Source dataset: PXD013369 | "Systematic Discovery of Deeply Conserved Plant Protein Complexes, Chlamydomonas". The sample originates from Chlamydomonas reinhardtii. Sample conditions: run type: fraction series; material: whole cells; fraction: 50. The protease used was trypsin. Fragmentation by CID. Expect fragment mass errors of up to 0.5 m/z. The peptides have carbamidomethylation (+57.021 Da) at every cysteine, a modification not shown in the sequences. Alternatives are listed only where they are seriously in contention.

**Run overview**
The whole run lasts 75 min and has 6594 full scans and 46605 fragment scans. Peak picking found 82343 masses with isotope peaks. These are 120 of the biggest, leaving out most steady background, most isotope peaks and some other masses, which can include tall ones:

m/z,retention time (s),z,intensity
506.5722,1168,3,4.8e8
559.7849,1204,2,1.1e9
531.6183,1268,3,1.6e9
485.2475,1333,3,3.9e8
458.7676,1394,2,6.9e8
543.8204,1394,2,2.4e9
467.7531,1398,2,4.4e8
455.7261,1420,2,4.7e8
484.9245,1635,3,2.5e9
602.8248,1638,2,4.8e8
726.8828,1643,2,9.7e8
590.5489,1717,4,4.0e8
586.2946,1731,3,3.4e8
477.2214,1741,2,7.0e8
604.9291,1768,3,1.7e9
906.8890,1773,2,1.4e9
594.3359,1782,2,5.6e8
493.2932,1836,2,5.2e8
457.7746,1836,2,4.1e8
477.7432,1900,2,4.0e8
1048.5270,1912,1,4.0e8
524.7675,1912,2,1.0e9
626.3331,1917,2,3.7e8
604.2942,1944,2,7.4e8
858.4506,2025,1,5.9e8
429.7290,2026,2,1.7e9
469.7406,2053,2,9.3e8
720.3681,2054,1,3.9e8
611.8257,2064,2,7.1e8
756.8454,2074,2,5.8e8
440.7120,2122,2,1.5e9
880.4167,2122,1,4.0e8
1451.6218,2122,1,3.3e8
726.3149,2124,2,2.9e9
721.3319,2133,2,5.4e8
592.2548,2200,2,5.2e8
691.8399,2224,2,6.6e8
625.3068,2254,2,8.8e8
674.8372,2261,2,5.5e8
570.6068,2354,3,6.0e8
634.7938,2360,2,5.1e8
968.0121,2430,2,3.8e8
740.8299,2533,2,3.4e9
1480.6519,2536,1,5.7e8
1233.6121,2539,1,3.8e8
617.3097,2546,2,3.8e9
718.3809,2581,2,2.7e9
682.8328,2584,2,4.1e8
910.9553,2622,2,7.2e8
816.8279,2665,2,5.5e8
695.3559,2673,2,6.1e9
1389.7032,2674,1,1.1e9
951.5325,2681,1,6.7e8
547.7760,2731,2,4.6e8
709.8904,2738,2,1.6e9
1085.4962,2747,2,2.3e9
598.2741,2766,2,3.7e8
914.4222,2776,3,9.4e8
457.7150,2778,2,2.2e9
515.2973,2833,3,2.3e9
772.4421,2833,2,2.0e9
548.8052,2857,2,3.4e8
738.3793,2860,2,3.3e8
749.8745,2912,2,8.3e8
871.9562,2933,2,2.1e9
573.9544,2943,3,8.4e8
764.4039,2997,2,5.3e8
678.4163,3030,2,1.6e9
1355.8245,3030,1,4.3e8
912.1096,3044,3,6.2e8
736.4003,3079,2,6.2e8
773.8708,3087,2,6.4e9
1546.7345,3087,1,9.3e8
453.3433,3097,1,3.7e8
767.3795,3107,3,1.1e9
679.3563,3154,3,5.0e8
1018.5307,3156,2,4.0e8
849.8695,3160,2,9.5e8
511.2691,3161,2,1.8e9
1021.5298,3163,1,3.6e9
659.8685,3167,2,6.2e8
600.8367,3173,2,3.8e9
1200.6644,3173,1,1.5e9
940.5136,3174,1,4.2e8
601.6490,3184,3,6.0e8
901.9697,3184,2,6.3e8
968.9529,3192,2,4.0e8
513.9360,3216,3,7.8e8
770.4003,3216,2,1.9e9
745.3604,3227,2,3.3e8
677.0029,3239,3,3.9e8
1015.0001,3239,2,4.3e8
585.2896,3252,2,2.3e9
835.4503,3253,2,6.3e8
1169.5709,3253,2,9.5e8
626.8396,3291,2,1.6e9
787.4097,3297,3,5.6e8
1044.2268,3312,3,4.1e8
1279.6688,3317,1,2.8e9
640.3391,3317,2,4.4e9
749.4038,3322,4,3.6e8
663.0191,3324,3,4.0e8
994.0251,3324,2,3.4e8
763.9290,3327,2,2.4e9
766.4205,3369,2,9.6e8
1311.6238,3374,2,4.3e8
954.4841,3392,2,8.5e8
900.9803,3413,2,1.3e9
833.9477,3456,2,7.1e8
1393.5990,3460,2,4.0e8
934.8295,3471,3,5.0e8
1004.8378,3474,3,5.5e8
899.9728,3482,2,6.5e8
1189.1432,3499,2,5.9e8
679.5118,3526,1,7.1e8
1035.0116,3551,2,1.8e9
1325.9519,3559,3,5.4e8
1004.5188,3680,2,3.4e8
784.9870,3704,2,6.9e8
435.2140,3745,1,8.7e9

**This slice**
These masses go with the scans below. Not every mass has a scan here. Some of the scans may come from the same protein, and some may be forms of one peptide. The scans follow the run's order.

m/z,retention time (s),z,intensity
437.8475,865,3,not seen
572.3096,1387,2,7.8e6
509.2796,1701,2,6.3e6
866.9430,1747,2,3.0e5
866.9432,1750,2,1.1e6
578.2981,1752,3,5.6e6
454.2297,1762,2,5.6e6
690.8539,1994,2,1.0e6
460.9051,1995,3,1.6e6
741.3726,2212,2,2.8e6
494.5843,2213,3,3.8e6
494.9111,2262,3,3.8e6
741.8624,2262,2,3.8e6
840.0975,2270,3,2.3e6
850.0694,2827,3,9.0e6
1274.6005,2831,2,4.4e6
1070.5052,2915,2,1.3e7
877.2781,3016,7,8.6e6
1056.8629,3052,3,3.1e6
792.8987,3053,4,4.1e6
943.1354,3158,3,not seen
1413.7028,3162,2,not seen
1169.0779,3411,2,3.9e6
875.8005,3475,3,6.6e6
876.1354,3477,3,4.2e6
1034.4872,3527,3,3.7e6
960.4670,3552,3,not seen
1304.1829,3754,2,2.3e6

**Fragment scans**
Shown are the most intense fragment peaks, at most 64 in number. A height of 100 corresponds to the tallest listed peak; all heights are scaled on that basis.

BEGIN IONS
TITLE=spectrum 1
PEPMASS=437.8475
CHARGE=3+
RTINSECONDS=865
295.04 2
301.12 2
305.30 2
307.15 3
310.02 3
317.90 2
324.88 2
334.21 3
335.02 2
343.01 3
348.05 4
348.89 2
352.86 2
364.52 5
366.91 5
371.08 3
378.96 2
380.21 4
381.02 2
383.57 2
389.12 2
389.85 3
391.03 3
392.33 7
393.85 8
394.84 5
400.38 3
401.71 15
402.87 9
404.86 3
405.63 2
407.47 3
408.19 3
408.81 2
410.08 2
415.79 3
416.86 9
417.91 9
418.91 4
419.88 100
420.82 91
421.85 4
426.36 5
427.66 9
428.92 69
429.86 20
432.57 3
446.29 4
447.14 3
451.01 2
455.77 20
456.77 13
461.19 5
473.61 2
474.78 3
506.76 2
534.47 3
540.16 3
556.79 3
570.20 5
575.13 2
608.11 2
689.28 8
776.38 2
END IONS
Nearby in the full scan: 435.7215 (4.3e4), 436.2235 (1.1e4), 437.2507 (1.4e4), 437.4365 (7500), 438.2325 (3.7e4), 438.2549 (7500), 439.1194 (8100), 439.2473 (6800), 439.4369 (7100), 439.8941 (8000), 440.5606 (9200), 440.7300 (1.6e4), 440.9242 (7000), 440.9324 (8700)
Peak annotations:
301.12 → y3
461.19 → y4
Potential peptides: {"TAHFCSM[Oxidation]CGPK": "98%"}
From: Uncharacterized protein (CHLRE_05g240850v5, A8J841)

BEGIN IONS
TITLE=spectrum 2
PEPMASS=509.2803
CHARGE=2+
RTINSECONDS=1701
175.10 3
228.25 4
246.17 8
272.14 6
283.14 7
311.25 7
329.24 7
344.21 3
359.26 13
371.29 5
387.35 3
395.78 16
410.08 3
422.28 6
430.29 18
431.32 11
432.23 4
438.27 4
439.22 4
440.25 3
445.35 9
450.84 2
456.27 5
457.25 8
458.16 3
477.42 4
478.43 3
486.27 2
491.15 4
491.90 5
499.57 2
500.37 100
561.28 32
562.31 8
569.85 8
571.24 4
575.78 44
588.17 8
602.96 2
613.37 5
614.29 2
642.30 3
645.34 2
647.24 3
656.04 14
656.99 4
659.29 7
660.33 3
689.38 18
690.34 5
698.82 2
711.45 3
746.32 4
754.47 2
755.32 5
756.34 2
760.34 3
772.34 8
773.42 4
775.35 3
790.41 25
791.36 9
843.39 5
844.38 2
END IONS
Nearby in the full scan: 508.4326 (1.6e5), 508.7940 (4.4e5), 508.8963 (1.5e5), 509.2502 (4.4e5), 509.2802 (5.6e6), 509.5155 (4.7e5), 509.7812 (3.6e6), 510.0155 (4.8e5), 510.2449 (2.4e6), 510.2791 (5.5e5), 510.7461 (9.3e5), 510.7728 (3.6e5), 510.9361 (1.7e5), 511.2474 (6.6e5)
Peak annotations:
175.10 → y1
246.17 → y2
311.25 → b4-18
329.24 → b4
359.26 → y3
395.78 → y7^2
430.29 → y4
445.35 → y8^2
457.25 → b5
458.16 → b5+i
500.37 → p-18^2
561.28 → y5
562.31 → y5+i
571.24 → b6-17
642.30 → b7-17
659.29 → b7
660.33 → b7+i
689.38 → y6
690.34 → y6+i
754.47 → b8-18
755.32 → b8-17
756.34 → b8-17+i
772.34 → b8
790.41 → y7
791.36 → y7+i
843.39 → b9
844.38 → b9+i
Potential peptides: {"AGVTQMALAR": "99%"}
From: Uncharacterized protein (CHLRE_05g240850v5, A8J841)

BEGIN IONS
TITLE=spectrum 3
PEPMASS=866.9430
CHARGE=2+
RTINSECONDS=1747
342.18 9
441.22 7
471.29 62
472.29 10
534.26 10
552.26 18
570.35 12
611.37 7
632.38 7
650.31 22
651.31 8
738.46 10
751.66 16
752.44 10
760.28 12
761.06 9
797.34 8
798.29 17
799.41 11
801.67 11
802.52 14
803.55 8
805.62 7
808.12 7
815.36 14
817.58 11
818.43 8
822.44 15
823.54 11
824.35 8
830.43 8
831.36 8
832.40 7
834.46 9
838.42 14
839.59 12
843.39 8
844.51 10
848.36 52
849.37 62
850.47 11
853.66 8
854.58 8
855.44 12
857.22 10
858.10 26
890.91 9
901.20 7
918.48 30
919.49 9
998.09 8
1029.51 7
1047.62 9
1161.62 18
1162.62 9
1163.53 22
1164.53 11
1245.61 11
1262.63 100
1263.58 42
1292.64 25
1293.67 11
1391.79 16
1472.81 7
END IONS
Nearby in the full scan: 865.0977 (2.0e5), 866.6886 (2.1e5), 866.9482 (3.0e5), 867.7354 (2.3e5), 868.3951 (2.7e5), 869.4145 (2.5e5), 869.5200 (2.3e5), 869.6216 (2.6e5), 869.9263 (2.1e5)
Peak annotations:
342.18 → b3
441.22 → b4
471.29 → y4
472.29 → y4+i
552.26 → y5-18
570.35 → y5
760.28 → y14^2
797.34 → b7-18
798.29 → b7-17
815.36 → b7
844.51 → y8-17
855.44 → b8-17
858.10 → p-18^2
918.48 → y9
919.49 → y9+i
1029.51 → y10-18
1047.62 → y10
1161.62 → y11
1162.62 → y11+i
1163.53 → b11
1164.53 → b11+i
1245.61 → b12-17
1262.63 → b12
1263.58 → b12+i
1292.64 → y12
1293.67 → y12+i
1391.79 → y13
1472.81 → b14
Potential peptides: {"NVQVMNEGPGHVPLNK": "99%"}
From: Uncharacterized protein (CHLRE_05g240850v5, A8J841)

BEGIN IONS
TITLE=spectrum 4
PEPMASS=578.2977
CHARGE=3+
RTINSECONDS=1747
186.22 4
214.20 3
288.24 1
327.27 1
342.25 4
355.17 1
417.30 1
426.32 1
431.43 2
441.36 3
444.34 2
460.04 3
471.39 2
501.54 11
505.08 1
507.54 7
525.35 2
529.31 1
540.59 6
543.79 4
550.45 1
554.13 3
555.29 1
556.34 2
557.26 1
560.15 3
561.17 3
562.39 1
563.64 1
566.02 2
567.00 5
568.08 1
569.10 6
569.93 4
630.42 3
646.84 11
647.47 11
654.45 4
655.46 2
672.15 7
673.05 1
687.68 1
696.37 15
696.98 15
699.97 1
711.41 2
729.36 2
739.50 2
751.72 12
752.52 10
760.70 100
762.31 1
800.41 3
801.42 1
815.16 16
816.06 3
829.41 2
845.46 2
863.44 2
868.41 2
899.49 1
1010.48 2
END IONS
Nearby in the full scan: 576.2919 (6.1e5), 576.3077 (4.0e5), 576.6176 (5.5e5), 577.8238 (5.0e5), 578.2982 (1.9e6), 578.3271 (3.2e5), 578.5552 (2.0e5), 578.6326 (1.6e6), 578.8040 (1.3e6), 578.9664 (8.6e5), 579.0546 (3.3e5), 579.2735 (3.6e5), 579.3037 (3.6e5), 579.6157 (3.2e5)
Same neutral mass as scan 3, in a different charge state and at about the same time. Shared peaks include scan 3's b3, b4, b7, y4 and y14^2.
Peak annotations:
186.22 → a2
214.20 → b2
342.25 → b3
431.43 → y8^2
441.36 → b4
460.04 → y9^2
471.39 → y4
501.54 → y14-18^3
646.84 → y12^2
696.37 → y13^2
751.72 → y14-18^2
760.70 → y14^2
815.16 → b7
816.06 → b7+i
Potential peptides: {"NVQVMNEGPGHVPLNK": "90%"}
From: Uncharacterized protein (CHLRE_05g240850v5, A8J841)

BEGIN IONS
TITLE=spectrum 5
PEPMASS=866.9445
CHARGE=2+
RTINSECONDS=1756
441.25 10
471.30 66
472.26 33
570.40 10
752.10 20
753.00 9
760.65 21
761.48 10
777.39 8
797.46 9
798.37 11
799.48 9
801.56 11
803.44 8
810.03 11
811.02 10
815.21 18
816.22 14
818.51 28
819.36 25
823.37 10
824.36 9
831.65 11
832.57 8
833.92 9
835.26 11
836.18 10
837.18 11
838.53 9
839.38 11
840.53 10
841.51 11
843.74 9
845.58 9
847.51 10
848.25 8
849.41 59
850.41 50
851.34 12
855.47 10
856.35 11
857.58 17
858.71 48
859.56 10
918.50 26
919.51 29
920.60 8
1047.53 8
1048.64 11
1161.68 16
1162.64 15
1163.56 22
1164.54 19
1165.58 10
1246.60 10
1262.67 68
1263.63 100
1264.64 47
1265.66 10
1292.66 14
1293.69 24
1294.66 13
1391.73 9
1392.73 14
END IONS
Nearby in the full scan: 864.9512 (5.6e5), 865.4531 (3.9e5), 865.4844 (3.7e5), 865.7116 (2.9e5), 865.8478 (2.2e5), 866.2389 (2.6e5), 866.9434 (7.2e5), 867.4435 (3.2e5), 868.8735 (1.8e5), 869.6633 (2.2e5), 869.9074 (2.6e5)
The same precursor as scan 3 and at about the same time. Shared peaks include that scan's y4, y5, y9, y10, y11, y12, y13 and y14^2.
Peak annotations:
441.25 → b4
471.30 → y4
570.40 → y5
760.65 → y14^2
797.46 → b7-18
798.37 → b7-17
810.03 → y15^2
855.47 → b8-17
918.50 → y9
1047.53 → y10
1161.68 → y11
1163.56 → b11
1164.54 → b11+i
1262.67 → b12
1292.66 → y12
1391.73 → y13
Potential peptides: {"NVQVMNEGPGHVPLNK": "99%"}
From: Uncharacterized protein (CHLRE_05g240850v5, A8J841)

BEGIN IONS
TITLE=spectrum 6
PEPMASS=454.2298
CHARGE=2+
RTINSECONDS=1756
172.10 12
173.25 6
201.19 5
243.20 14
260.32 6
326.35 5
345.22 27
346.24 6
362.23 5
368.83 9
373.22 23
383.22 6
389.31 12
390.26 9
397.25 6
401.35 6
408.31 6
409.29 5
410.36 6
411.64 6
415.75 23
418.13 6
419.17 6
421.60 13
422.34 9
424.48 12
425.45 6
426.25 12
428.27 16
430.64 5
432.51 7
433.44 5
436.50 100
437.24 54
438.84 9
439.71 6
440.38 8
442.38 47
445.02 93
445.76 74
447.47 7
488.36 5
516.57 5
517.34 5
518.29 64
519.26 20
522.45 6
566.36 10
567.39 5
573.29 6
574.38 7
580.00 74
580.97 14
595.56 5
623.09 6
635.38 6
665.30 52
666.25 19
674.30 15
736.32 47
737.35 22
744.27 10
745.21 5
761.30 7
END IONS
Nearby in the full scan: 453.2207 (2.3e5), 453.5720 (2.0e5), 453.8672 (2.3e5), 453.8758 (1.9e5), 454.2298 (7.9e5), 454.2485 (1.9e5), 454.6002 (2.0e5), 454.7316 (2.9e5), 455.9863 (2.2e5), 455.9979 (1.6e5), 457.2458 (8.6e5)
Peak annotations:
172.10 → b2
243.20 → b3 or y2-17
260.32 → y2
362.23 → a4
368.83 → y6^2
373.22 → b4-17
389.31 → y3
445.02 → p-18^2
518.29 → y4
519.26 → b5
665.30 → y5
666.25 → y5+i
736.32 → y6
737.35 → y6+i
744.27 → b7-17
745.21 → b7-17+i
761.30 → b7
Potential peptides: {"GNAFEELK": "99%"}
From: Uncharacterized protein (CHLRE_05g240850v5, A8J841)

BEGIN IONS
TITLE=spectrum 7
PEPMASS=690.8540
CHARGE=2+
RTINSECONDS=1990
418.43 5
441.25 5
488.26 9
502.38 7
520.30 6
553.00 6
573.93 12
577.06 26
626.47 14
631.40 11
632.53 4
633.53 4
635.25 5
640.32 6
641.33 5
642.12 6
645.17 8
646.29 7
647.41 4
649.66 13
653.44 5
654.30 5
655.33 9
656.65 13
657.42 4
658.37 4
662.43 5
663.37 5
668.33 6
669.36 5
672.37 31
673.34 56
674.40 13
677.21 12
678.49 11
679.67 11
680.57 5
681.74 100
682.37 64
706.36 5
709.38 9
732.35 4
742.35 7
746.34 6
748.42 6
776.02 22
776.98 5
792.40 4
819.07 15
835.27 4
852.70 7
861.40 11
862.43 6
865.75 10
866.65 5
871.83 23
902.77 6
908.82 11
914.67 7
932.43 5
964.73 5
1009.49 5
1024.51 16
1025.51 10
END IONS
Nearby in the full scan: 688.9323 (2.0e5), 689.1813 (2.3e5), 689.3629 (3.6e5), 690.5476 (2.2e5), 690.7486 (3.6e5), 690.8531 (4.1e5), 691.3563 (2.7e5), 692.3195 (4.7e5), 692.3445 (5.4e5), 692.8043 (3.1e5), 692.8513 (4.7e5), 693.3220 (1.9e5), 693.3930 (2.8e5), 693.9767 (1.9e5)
Peak annotations:
520.30 → b4
577.06 → y9^2
626.47 → y10^2
631.40 → y5
632.53 → y5+i
635.25 → b5
681.74 → p-18^2
732.35 → b6-18
746.34 → y6
861.40 → y7 or b7-18
1024.51 → y8
1025.51 → y8+i
Potential peptides: {"EVKYDDEITLR": "99%"}
From: Uncharacterized protein (CHLRE_05g240850v5, A8J841)

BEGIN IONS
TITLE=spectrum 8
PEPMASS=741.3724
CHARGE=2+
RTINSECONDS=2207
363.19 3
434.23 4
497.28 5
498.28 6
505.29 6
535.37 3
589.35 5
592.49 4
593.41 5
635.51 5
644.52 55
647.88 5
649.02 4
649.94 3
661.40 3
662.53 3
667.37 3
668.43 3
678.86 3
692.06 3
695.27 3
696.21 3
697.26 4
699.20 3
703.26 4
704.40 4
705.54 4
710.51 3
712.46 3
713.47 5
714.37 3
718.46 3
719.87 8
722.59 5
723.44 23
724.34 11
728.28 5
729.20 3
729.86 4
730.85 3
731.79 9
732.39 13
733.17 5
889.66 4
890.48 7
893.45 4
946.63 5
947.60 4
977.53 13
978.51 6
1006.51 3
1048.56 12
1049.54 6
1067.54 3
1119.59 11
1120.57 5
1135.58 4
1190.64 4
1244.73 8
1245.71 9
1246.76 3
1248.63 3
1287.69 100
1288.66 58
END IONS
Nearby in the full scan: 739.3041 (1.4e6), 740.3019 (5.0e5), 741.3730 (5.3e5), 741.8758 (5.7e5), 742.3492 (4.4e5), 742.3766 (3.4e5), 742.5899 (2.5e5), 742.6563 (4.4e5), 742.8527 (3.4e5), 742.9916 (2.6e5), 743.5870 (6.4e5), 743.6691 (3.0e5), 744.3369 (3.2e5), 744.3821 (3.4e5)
Peak annotations:
363.19 → b4
434.23 → b5
505.29 → b6
589.35 → y5
644.52 → y12^2
704.40 → y6
732.39 → p-18^2
890.48 → y7
893.45 → b9
977.53 → y8
1006.51 → b10
1048.56 → y9
1049.54 → y9+i
1119.59 → y10
1120.57 → y10+i
1135.58 → b11
1190.64 → y11
1248.63 → b12
1287.69 → y12
1288.66 → y12+i
Potential peptides: {"GHPAAASWDLELSK": "99%"}
From: Uncharacterized protein (CHLRE_05g240850v5, A8J841)

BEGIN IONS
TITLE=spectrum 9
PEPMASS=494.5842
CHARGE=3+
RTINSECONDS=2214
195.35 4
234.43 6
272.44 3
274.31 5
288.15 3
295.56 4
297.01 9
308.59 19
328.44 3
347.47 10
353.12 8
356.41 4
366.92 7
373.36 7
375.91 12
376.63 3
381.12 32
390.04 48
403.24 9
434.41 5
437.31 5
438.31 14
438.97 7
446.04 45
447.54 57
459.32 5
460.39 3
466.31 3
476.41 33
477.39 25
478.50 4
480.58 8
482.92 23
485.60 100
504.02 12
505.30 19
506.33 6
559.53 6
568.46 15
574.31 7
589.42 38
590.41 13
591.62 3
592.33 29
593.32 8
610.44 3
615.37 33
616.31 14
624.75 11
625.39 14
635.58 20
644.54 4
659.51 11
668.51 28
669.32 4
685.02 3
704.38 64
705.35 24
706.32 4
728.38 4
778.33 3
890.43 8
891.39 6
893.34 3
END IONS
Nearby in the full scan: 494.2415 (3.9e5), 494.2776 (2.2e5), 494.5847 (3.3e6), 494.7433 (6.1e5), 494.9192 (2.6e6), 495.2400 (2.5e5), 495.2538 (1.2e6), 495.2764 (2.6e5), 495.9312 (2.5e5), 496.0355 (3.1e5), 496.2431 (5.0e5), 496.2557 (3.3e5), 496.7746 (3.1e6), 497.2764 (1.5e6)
Same neutral mass as scan 8, in a different charge state and at about the same time. Recurring here: scan 8's b6, b9, y5, y6, y7 and y12^2.
Peak annotations:
297.01 → b7^2
390.04 → b8^2
438.31 → b9-18^2
446.04 → y7^2
447.54 → b9^2
459.32 → y4-17
476.41 → y4
504.02 → b10^2
505.30 → b6
506.33 → b6+i
568.46 → b11^2
574.31 → b7-18
589.42 → y5
590.41 → y5+i
592.33 → b7
593.32 → b7+i
624.75 → b12^2
635.58 → y12-18^2
644.54 → y12^2
659.51 → b13-18^2
668.51 → b13^2
704.38 → y6
705.35 → y6+i
778.33 → b8
890.43 → y7
891.39 → y7+i
893.34 → b9
Potential peptides: {"GHPAAASWDLELSK": "99%"}
From: Uncharacterized protein (CHLRE_05g240850v5, A8J841)

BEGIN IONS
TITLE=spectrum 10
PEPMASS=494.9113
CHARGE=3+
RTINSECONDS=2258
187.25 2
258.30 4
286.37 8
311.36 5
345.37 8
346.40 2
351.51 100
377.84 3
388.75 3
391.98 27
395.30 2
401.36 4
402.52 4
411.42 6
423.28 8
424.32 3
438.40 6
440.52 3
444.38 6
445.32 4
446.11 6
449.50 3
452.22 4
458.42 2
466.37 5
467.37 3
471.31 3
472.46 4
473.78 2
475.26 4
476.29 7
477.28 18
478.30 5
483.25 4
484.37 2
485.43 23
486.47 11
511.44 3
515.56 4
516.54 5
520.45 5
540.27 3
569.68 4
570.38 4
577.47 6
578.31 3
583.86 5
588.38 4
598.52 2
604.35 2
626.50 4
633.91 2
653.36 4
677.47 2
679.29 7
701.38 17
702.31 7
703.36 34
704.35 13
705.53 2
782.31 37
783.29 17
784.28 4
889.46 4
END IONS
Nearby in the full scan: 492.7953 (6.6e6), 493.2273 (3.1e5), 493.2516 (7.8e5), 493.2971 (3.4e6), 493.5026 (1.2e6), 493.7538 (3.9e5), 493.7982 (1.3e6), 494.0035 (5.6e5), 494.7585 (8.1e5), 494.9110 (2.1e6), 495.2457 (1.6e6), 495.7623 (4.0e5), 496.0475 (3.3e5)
Peak annotations:
345.37 → y3
351.51 → y6^2
391.98 → b6^2
444.38 → y4
540.27 → b4
604.35 → y5
653.36 → b5
701.38 → y6
702.31 → y6+i
782.31 → b6
783.29 → b6+i
Potential peptides: {"CHLELEPCVIGR": "99%"}
From: Uncharacterized protein (CHLRE_05g240850v5, A8J841)

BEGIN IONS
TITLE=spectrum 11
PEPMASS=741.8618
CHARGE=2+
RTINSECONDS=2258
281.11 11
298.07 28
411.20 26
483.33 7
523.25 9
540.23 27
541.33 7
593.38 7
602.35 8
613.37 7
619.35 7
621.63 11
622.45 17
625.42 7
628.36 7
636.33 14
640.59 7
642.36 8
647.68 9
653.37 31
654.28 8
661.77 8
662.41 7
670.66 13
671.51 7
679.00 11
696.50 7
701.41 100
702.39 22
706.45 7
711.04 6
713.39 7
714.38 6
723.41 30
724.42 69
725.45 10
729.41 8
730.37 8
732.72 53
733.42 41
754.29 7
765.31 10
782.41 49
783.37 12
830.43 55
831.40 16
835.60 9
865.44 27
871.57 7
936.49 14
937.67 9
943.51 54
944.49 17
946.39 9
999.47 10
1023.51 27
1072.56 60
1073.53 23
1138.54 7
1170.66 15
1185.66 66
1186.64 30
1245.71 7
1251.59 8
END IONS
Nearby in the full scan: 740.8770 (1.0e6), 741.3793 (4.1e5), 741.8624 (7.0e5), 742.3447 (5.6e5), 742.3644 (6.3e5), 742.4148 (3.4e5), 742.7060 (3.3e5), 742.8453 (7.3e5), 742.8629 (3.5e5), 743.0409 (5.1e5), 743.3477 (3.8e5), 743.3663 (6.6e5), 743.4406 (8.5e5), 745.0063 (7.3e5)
Same neutral mass as scan 10, in a different charge state and at about the same time. Recurring here: scan 10's b4, b5, b6 and y6.
Peak annotations:
281.11 → b2-17
298.07 → b2
411.20 → b3
523.25 → b4-17
540.23 → b4
541.33 → b4+i
593.38 → y10^2
625.42 → a5
636.33 → b5-17
653.37 → b5
654.28 → b5+i
661.77 → y11^2
701.41 → y6
702.39 → y6+i
732.72 → p-18^2
754.29 → a6
782.41 → b6
783.37 → b6+i
830.43 → y7
831.40 → y7+i
943.51 → y8
944.49 → y8+i
1072.56 → y9
1073.53 → y9+i
1138.54 → b9
1185.66 → y10
1186.64 → y10+i
1251.59 → b10
Potential peptides: {"CHLELEPCVIGR": "99%"}
From: Uncharacterized protein (CHLRE_05g240850v5, A8J841)

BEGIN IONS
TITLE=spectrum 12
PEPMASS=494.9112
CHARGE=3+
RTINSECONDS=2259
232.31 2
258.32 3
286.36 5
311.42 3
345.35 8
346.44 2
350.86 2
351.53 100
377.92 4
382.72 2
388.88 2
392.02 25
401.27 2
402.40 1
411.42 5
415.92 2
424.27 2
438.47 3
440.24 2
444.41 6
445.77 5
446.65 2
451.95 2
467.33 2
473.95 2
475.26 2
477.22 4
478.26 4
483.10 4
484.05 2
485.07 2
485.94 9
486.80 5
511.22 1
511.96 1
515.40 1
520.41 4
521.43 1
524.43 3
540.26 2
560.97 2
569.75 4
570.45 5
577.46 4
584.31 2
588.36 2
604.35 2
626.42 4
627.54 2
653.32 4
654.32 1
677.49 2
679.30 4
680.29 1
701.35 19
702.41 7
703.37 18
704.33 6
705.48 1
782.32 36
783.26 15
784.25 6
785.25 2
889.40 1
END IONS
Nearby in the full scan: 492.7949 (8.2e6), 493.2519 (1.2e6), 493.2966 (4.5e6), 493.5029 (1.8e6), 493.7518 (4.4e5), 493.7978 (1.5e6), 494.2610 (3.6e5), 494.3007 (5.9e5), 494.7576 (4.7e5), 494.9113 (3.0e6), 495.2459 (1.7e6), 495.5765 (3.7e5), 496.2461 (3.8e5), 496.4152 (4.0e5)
The same precursor as scan 10 and at about the same time. Shared peaks include scan 10's b5, b6, b6^2, y3, y4, y5, y6 and y6^2.
Peak annotations:
232.31 → y2
345.35 → y3
351.53 → y6^2
392.02 → b6^2
411.42 → b3
440.24 → b7^2
444.41 → y4
520.41 → b8^2
540.26 → b4
604.35 → y5
626.42 → b10^2
653.32 → b5
654.32 → b5+i
701.35 → y6
702.41 → y6+i
782.32 → b6
783.26 → b6+i
Potential peptides: {"CHLELEPCVIGR": "99%"}
From: Uncharacterized protein (CHLRE_05g240850v5, A8J841)

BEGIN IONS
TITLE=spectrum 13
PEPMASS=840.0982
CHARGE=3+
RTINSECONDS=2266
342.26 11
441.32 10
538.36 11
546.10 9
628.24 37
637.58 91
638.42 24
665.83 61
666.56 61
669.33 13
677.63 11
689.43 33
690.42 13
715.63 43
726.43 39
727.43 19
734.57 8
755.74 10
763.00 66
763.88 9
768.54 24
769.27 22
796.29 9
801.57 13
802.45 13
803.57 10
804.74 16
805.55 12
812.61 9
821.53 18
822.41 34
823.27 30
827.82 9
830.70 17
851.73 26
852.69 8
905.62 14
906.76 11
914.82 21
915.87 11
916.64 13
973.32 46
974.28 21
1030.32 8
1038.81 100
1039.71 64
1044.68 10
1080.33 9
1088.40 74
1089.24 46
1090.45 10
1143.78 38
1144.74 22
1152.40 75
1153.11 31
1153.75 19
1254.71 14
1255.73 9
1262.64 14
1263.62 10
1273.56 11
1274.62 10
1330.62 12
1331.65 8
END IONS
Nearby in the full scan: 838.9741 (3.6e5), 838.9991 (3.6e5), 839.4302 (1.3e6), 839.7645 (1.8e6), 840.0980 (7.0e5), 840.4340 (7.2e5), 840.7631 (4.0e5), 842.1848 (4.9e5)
Peak annotations:
342.26 → b3
441.32 → b4
628.24 → y11^2
669.33 → b6-17
677.63 → y12^2
689.43 → y6
690.42 → y6+i
768.54 → y21^3
801.57 → y22^3
802.45 → y7
851.73 → y16^2
905.62 → b17-18^2
914.82 → b17^2
973.32 → y18^2
1038.81 → y19^2
1044.68 → y9
1088.40 → y20^2
1152.40 → y21^2
1254.71 → y11
1255.73 → y11+i
1262.64 → b12
1263.62 → b12+i
Potential peptides: {"NVQVMNEGPGHVPLNKIPENMAK via the M+2 peak": "90%"}
From: Uncharacterized protein (CHLRE_05g240850v5, A8J841)

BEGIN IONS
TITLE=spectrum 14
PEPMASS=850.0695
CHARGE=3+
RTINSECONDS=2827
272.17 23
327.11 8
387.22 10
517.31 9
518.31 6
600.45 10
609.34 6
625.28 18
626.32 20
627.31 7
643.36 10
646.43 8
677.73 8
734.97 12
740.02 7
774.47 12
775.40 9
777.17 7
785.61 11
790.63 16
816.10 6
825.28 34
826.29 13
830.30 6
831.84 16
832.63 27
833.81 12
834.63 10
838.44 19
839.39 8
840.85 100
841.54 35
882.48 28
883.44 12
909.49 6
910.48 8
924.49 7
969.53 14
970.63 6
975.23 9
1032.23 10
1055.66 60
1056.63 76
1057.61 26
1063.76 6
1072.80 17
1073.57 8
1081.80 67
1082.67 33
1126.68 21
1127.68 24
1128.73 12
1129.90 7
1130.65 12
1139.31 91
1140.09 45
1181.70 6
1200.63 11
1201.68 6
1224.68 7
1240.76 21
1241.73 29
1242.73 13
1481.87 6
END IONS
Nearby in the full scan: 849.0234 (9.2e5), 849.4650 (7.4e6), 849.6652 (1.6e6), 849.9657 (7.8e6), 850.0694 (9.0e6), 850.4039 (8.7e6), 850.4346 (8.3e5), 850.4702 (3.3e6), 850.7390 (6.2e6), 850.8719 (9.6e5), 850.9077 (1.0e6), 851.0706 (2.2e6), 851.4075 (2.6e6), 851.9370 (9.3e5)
Peak annotations:
272.17 → y2
387.22 → y3
600.45 → y5
740.02 → b13^2
790.63 → b14^2
825.28 → y7
826.29 → y7+i
882.48 → y8
883.44 → y8+i
969.53 → y9
970.63 → y9+i
975.23 → b18^2
1032.23 → b19^2
1072.80 → b20-18^2
1081.80 → b20^2
1139.31 → b21^2
1200.63 → b11
1201.68 → b11+i
Potential peptides: {"IHLTTGTDFDVYDTSGPQNVDPR": "99%"}
From: Uncharacterized protein (CHLRE_05g240850v5, A8J841)

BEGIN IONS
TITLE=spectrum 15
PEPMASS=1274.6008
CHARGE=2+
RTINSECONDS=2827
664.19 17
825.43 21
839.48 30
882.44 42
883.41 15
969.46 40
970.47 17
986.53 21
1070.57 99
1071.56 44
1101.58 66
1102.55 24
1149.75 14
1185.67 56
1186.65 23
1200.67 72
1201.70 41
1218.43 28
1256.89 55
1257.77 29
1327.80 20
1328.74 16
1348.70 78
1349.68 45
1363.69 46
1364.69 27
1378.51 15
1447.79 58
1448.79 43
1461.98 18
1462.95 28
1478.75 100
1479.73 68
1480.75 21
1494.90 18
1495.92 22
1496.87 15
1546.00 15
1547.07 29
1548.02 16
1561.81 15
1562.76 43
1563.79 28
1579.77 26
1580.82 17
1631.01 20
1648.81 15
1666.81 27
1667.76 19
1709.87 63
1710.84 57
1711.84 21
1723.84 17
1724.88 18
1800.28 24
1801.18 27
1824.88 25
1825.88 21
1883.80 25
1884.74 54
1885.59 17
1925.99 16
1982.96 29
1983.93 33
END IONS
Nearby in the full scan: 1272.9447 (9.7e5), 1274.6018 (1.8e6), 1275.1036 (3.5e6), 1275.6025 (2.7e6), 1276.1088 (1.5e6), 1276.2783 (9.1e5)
The same neutral mass as scan 14, in a different charge state and at about the same time. Shared peaks include that scan's b11, y7, y8 and y9.
Peak annotations:
825.43 → y7
839.48 → b8
882.44 → y8
883.41 → y8+i
969.46 → y9
970.47 → y9+i
986.53 → b9
1070.57 → y10
1071.56 → y10+i
1101.58 → b10
1102.55 → b10+i
1149.75 → y21^2
1185.67 → y11
1186.65 → y11+i
1200.67 → b11
1201.70 → b11+i
1348.70 → y12
1349.68 → y12+i
1363.69 → b12
1364.69 → b12+i
1447.79 → y13
1448.79 → y13+i
1478.75 → b13
1479.73 → b13+i
1561.81 → b14-18
1562.76 → y14
1563.79 → y14+i
1579.77 → b14
1580.82 → b14+i
1648.81 → b15-18
1666.81 → b15
1667.76 → b15+i
1709.87 → y15
1710.84 → y15+i
1723.84 → b16
1724.88 → b16+i
1824.88 → y16
1825.88 → y16+i
1925.99 → y17
1982.96 → y18
1983.93 → y18+i
Potential peptides: {"IHLTTGTDFDVYDTSGPQNVDPR": "99%"}
From: Uncharacterized protein (CHLRE_05g240850v5, A8J841)

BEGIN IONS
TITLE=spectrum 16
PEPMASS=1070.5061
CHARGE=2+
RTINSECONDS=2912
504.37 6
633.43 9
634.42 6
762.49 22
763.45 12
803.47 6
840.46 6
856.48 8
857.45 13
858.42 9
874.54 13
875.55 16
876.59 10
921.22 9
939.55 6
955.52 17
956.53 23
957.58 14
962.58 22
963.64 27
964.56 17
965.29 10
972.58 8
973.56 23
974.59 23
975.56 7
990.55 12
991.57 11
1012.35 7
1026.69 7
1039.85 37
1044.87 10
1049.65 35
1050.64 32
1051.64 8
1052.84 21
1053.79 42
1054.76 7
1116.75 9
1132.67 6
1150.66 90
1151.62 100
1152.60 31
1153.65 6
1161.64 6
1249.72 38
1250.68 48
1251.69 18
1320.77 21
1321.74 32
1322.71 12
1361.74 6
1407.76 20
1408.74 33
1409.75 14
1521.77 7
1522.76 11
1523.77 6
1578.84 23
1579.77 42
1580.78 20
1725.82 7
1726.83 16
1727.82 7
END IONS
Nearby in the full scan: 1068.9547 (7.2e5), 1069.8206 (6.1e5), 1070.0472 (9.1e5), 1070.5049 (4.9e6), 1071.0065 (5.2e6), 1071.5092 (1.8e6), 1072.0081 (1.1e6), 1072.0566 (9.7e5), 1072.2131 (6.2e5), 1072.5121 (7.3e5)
Peak annotations:
504.37 → y4
633.43 → y5
762.49 → y6
763.45 → y6+i
803.47 → b8-17
857.45 → y7-18
858.42 → y7-18+i
874.54 → b9-17
875.55 → y7
876.59 → y7+i
962.58 → y8
972.58 → b10-18
973.56 → b10-17
990.55 → b10
1049.65 → y9
1132.67 → y10-18
1150.66 → y10
1161.64 → b12-17
1249.72 → y11
1320.77 → y12
1361.74 → b14-17
1407.76 → y13
1521.77 → y14
1578.84 → y15
1725.82 → y16
Potential peptides: {"VNSNFGNSAVTSSIEEEVEK": "99%"}
From: Uncharacterized protein (CHLRE_05g240850v5, A8J841)

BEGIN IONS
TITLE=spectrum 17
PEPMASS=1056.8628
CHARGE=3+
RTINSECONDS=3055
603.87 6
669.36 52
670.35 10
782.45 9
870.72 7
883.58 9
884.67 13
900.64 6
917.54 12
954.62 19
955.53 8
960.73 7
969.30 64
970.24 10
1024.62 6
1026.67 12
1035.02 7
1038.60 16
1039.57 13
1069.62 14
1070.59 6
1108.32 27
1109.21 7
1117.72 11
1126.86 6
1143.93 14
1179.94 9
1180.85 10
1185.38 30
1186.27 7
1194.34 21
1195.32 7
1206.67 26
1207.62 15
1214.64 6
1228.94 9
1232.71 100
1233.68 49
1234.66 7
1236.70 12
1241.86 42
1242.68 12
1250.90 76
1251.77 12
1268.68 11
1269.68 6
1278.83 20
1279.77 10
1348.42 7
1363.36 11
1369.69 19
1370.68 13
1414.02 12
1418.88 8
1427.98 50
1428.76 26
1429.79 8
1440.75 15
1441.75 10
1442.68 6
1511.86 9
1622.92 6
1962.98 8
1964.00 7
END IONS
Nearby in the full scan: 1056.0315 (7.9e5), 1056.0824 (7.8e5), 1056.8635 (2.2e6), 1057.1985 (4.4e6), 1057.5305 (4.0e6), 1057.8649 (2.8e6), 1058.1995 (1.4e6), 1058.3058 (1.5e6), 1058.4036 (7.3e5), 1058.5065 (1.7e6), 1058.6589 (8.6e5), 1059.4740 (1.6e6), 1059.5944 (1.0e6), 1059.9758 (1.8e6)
Peak annotations:
603.87 → y11^2
669.36 → y6
670.35 → y6+i
782.45 → y7
883.58 → y8
900.64 → b16^2
917.54 → b7
954.62 → y9
955.53 → y9+i
969.30 → y18^2
1026.67 → y19^2
1069.62 → y10
1070.59 → y10+i
1108.32 → b19^2
1117.72 → b9 or y21-18^2
1126.86 → y21^2
1143.93 → b20^2
1185.38 → b21-18^2
1194.34 → b21^2
1206.67 → y11
1207.62 → y11+i
1214.64 → b10-18
1232.71 → b10
1233.68 → b10+i
1241.86 → b22-18^2
1250.90 → b22^2
1363.36 → b24^2
1369.69 → y12
1370.68 → y12+i
1414.02 → y26^2
1418.88 → b25-18^2
1427.98 → b25^2
1440.75 → y13
1441.75 → y13+i
1511.86 → b27^2 or b13-18
1622.92 → y15-17
1962.98 → b17
1964.00 → b17+i
Potential peptides: {"WRDQFALSLDPVTAQAYHDATLPQEPAK": "99%"}
From: Uncharacterized protein (CHLRE_05g240850v5, A8J841)

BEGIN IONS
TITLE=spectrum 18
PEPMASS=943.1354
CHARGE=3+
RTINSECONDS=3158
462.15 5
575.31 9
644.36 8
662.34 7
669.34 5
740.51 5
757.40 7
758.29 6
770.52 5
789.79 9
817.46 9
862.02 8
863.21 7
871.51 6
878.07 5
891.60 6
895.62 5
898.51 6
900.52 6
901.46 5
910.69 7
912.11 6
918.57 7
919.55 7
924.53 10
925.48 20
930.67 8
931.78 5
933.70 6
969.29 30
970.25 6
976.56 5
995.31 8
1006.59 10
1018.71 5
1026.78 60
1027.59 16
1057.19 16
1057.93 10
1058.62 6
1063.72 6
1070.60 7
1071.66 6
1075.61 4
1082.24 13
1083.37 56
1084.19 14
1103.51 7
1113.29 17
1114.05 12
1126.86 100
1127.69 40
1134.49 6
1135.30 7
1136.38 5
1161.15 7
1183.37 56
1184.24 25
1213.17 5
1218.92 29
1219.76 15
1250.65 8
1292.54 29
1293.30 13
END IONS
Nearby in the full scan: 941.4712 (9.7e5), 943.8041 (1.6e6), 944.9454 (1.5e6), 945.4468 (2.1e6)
Peak annotations:
462.15 → b4
575.31 → b5
644.36 → b6-18
662.34 → b6
669.34 → y6
757.40 → b7-18
862.02 → y24^3 or y16-18^2
969.29 → y18^2
1026.78 → y19^2
1083.37 → y20^2
1126.86 → y21^2
1183.37 → y22^2
1218.92 → y23^2
1292.54 → y24^2
Potential peptides: {"DQFALSLDPVTAQAYHDATLPQEPAK via the M+1 peak": "35%", "DQFALSLDPVTAQ[Deamidated]AYHDATLPQEPAK": "30%", "DQFALSLDPVTAQAYHDATLPQ[Deamidated]EPAK": "20%"}
From: Uncharacterized protein (CHLRE_05g240850v5, A8J841)

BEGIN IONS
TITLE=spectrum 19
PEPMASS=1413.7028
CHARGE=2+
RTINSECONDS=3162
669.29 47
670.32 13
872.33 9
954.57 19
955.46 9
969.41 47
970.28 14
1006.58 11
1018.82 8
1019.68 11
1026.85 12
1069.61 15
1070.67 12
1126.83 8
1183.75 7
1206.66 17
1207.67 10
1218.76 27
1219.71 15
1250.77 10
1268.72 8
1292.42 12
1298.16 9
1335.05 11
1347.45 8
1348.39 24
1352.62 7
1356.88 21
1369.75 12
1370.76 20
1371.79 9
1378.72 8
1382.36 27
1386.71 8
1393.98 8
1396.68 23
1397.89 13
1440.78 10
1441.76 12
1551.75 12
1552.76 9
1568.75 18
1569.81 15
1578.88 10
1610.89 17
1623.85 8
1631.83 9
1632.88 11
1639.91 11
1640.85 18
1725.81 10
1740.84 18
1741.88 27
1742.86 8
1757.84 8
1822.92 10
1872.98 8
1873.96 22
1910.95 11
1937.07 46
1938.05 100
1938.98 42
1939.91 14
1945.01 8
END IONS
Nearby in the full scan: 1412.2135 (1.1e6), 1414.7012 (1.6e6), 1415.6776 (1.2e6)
Relative to scan 17, the neutral mass is about 342.18 Da lighter. Recurring here: that scan's y6, y9, y11, y12, y13, y19^2 and y21^2.
Peak annotations:
669.29 → y6
670.32 → y6+i
872.33 → b8-18
954.57 → y9
955.46 → y9+i
969.41 → b9-18 or y18^2
1026.85 → y19^2
1069.61 → y10 or b10-17
1126.83 → y21^2
1206.66 → y11
1207.67 → y11+i
1218.76 → y23^2
1292.42 → y24^2
1347.45 → y25-18^2
1352.62 → y12-17
1369.75 → y12
1386.71 → b13
1440.78 → y13
1551.75 → y14-17
1552.76 → y14-17+i
1568.75 → y14
1569.81 → y14+i
1639.91 → y15
1740.84 → y16 or b16-17
1757.84 → b16
1822.92 → y17-17
1872.98 → b17
1937.07 → y18
Potential peptides: {"DQFALSLDPVTAQAYHDATLPQEPAK": "99%"}
From: Uncharacterized protein (CHLRE_05g240850v5, A8J841)

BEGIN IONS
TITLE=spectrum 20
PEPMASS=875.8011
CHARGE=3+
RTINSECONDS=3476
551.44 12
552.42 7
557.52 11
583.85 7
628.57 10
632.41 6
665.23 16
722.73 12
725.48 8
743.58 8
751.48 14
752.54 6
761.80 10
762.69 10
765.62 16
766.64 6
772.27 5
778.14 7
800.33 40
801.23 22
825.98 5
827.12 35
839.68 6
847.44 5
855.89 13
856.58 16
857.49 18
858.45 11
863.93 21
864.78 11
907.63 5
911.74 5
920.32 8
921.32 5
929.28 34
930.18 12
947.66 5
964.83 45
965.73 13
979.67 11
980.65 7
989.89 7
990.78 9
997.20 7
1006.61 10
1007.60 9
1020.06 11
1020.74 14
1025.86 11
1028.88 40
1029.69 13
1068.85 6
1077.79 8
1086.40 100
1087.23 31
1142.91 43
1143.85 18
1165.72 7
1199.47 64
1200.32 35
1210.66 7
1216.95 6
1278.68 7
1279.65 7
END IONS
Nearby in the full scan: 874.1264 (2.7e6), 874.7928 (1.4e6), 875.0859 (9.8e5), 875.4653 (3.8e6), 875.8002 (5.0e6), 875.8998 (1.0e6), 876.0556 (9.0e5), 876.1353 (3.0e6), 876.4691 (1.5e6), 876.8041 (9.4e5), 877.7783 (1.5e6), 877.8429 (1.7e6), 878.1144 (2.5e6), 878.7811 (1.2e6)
Peak annotations:
551.44 → b5-18
557.52 → y5
628.57 → y6
665.23 → y11^2
722.73 → y12^2
751.48 → b7-17
752.54 → b7-17+i
765.62 → y7
766.64 → y7+i
772.27 → y13^2
800.33 → y14^2
929.28 → y16^2
964.83 → y17^2
979.67 → y9
980.65 → y9+i
1028.88 → y18^2
1086.40 → y19^2
1142.91 → y20^2
1165.72 → y10
1199.47 → y21^2
1278.68 → b12-18
Potential peptides: {"QVLLDQAEQGVDYWTIHAGVLLR via the M+1 peak": "98%"}
From: Uncharacterized protein (CHLRE_05g240850v5, A8J841)

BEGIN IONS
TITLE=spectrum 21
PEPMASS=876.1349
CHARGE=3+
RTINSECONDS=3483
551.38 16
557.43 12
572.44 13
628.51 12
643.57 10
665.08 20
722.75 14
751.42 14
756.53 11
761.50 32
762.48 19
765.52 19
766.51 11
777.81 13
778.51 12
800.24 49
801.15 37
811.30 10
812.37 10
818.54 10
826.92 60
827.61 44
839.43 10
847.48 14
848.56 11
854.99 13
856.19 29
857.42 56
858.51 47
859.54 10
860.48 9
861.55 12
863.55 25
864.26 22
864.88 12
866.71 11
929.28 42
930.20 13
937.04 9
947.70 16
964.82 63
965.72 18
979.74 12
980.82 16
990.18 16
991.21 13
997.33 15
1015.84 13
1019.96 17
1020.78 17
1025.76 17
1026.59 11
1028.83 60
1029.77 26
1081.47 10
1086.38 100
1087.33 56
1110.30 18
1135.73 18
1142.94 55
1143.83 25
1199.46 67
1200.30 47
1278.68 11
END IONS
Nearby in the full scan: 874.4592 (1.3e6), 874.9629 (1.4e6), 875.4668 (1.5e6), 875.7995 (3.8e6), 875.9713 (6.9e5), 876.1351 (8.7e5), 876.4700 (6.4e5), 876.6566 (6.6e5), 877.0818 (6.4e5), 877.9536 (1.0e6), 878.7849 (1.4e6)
Peak annotations:
551.38 → b5-18
557.43 → y5
628.51 → y6
665.08 → y11^2
722.75 → y12^2
751.42 → b7-17
765.52 → y7
766.51 → y7+i
800.24 → y14^2 or y21^3
861.55 → y8-17
864.88 → y15^2 or b15-18^2
929.28 → y16^2
964.82 → y17^2
979.74 → y9
1028.83 → y18^2
1086.38 → y19^2
1142.94 → y20^2
1199.46 → y21^2
Potential peptides: {"QVLLDQAEQGVDYWTIHAGVLLR via the M+2 peak": "98%"}
From: Uncharacterized protein (CHLRE_05g240850v5, A8J841)

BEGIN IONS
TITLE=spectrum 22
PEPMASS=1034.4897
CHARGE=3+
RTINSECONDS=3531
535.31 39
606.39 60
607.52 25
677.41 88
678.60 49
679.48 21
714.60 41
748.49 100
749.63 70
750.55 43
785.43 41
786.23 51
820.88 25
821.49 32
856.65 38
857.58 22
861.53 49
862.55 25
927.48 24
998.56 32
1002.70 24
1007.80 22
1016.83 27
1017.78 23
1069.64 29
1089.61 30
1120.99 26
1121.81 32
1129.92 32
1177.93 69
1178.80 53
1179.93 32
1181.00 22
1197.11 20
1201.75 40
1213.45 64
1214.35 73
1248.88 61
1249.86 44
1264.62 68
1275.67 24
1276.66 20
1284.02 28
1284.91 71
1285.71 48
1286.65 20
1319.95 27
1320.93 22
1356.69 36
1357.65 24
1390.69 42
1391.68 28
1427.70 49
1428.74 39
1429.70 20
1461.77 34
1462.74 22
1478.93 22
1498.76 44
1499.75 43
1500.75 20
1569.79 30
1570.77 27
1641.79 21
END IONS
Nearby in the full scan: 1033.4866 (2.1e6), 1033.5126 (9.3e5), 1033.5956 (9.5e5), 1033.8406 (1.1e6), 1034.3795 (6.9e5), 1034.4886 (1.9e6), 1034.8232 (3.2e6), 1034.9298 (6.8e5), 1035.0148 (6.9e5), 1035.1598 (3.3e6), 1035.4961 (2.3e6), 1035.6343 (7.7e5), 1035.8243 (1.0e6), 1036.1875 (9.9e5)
Peak annotations:
535.31 → y5
606.39 → y6
607.52 → y6+i
677.41 → y7
678.60 → y7+i
748.49 → y8
785.43 → b16^2
820.88 → b17^2
856.65 → b18^2
861.53 → y9
862.55 → y9+i
1089.61 → y11
1120.99 → b23^2
1177.93 → b24^2
1213.45 → b25^2
1248.88 → b26^2
1275.67 → y13
1276.66 → y13+i
1284.02 → b27^2
1319.95 → b28^2
1356.69 → b13
1357.65 → b13+i
1390.69 → y14
1391.68 → y14+i
1427.70 → b14
1428.74 → b14+i
1461.77 → y15
1462.74 → y15+i
1498.76 → b15
1499.75 → b15+i
1569.79 → b16
1570.77 → b16+i
Potential peptides: {"QMVQAEQAQEAAAAAAAADDADLLAAAAEGMK": "90%"}
From: Uncharacterized protein (CHLRE_05g240850v5, A8J841)

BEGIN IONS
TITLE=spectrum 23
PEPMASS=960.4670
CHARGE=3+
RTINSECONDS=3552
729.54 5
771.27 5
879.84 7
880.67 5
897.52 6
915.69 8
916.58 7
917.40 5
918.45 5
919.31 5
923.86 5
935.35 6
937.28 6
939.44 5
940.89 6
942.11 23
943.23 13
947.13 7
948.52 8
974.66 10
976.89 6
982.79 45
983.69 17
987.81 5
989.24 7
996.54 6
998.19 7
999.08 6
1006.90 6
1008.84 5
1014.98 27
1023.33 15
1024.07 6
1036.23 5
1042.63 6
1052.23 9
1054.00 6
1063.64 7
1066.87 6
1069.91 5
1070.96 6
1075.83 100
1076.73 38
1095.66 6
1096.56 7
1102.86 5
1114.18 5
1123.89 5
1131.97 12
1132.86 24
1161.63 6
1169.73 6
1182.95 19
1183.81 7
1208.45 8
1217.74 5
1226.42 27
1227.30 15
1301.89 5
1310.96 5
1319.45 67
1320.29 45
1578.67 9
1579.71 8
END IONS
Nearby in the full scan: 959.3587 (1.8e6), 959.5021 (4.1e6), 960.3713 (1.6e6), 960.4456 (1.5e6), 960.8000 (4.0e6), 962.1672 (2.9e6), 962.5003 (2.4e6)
Peak annotations:
729.54 → b6
897.52 → b7-18
982.79 → y18^2
1075.83 → y19^2
1131.97 → y20^2
1161.63 → y10
1182.95 → y21^2
1226.42 → y22^2
1319.45 → y23^2
Potential peptides: {"LQWSTIWGADTVMDLSTGHNIFETR via the M+1 peak": "90%"}
From: Uncharacterized protein (CHLRE_05g240850v5, A8J841)

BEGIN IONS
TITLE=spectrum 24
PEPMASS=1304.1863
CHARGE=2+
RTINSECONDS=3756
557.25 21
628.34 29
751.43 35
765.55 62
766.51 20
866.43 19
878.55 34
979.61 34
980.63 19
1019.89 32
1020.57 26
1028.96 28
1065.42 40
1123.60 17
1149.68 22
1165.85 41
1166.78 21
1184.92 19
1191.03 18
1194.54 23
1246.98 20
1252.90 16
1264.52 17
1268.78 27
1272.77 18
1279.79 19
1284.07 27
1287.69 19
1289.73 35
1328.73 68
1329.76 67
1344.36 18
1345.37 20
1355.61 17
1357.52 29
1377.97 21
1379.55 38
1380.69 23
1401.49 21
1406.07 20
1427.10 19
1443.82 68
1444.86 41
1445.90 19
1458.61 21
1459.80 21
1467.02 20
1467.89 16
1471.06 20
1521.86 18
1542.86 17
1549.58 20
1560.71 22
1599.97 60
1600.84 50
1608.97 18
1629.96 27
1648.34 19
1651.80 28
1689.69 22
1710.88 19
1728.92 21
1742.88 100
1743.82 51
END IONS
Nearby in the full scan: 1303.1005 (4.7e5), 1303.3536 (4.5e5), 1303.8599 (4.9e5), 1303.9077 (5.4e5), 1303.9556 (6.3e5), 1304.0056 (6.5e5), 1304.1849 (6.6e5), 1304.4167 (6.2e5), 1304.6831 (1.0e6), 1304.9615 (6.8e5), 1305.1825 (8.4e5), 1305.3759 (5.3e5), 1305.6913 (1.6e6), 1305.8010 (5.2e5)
Peak annotations:
557.25 → y5
628.34 → y6
751.43 → b7
765.55 → y7
766.51 → y7+i
878.55 → y8
979.61 → y9
980.63 → y9+i
1065.42 → b10
1165.85 → y10
1166.78 → y10+i
1279.79 → b12
1328.73 → y11
1329.76 → y11+i
1443.82 → y12
1444.86 → y12+i
1542.86 → y13
1599.97 → y14
1600.84 → y14+i
1710.88 → y15-17
Potential peptides: {"[Gln->pyro-Glu]-QVLLDQAEQGVDYWTIHAGVLLR": "99%"}
From: Uncharacterized protein (CHLRE_05g240850v5, A8J841)

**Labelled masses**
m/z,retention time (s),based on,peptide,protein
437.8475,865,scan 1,TAHFCSM[Oxidation]CGPK,Uncharacterized protein (A8J841)
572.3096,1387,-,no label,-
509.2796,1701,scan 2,AGVTQMALAR,Uncharacterized protein (A8J841)
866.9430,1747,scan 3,NVQVMNEGPGHVPLNK,Uncharacterized protein (A8J841)
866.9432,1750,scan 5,NVQVMNEGPGHVPLNK,Uncharacterized protein (A8J841)
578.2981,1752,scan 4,NVQVMNEGPGHVPLNK,Uncharacterized protein (A8J841)
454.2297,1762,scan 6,GNAFEELK,Uncharacterized protein (A8J841)
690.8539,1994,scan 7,EVKYDDEITLR,Uncharacterized protein (A8J841)
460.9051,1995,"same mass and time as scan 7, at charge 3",EVKYDDEITLR,Uncharacterized protein (A8J841)
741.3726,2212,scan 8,GHPAAASWDLELSK,Uncharacterized protein (A8J841)
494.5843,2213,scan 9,GHPAAASWDLELSK,Uncharacterized protein (A8J841)
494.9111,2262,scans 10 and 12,CHLELEPCVIGR,Uncharacterized protein (A8J841)
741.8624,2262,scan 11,CHLELEPCVIGR,Uncharacterized protein (A8J841)
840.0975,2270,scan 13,NVQVMNEGPGHVPLNKIPENMAK via the M+2 peak,Uncharacterized protein (A8J841)
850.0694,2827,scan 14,IHLTTGTDFDVYDTSGPQNVDPR,Uncharacterized protein (A8J841)
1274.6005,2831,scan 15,IHLTTGTDFDVYDTSGPQNVDPR,Uncharacterized protein (A8J841)
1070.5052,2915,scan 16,VNSNFGNSAVTSSIEEEVEK,Uncharacterized protein (A8J841)
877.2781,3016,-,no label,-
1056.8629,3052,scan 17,WRDQFALSLDPVTAQAYHDATLPQEPAK,Uncharacterized protein (A8J841)
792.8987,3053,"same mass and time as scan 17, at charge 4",WRDQFALSLDPVTAQAYHDATLPQEPAK,Uncharacterized protein (A8J841)
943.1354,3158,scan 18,DQFALSLDPVTAQAYHDATLPQEPAK via the M+1 peak (uncertain),Uncharacterized protein (A8J841)
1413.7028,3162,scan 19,DQFALSLDPVTAQAYHDATLPQEPAK,Uncharacterized protein (A8J841)
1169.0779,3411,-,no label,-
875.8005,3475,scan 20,QVLLDQAEQGVDYWTIHAGVLLR via the M+1 peak,Uncharacterized protein (A8J841)
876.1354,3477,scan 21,QVLLDQAEQGVDYWTIHAGVLLR via the M+2 peak,Uncharacterized protein (A8J841)
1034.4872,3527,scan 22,QMVQAEQAQEAAAAAAAADDADLLAAAAEGMK,Uncharacterized protein (A8J841)
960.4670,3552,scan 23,LQWSTIWGADTVMDLSTGHNIFETR via the M+1 peak,Uncharacterized protein (A8J841)
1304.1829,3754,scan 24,[Gln->pyro-Glu]-QVLLDQAEQGVDYWTIHAGVLLR,Uncharacterized protein (A8J841)

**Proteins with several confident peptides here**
- Scans 1, 2, 3, 4, 5, 6, 7, 8, 9, 10, 11, 12, 13, 14, 15, 16, 17, 18, 19, 20, 21, 22, 23 and 24: 15 peptides of Uncharacterized protein (CHLRE_05g240850v5, A8J841). These scans cover residues 56-63, 103-113, 119-141, 164-173, 211-222, 228-272, 309-331, 419-441, 521-534, 541-579 and 591-622 of its 637 residues.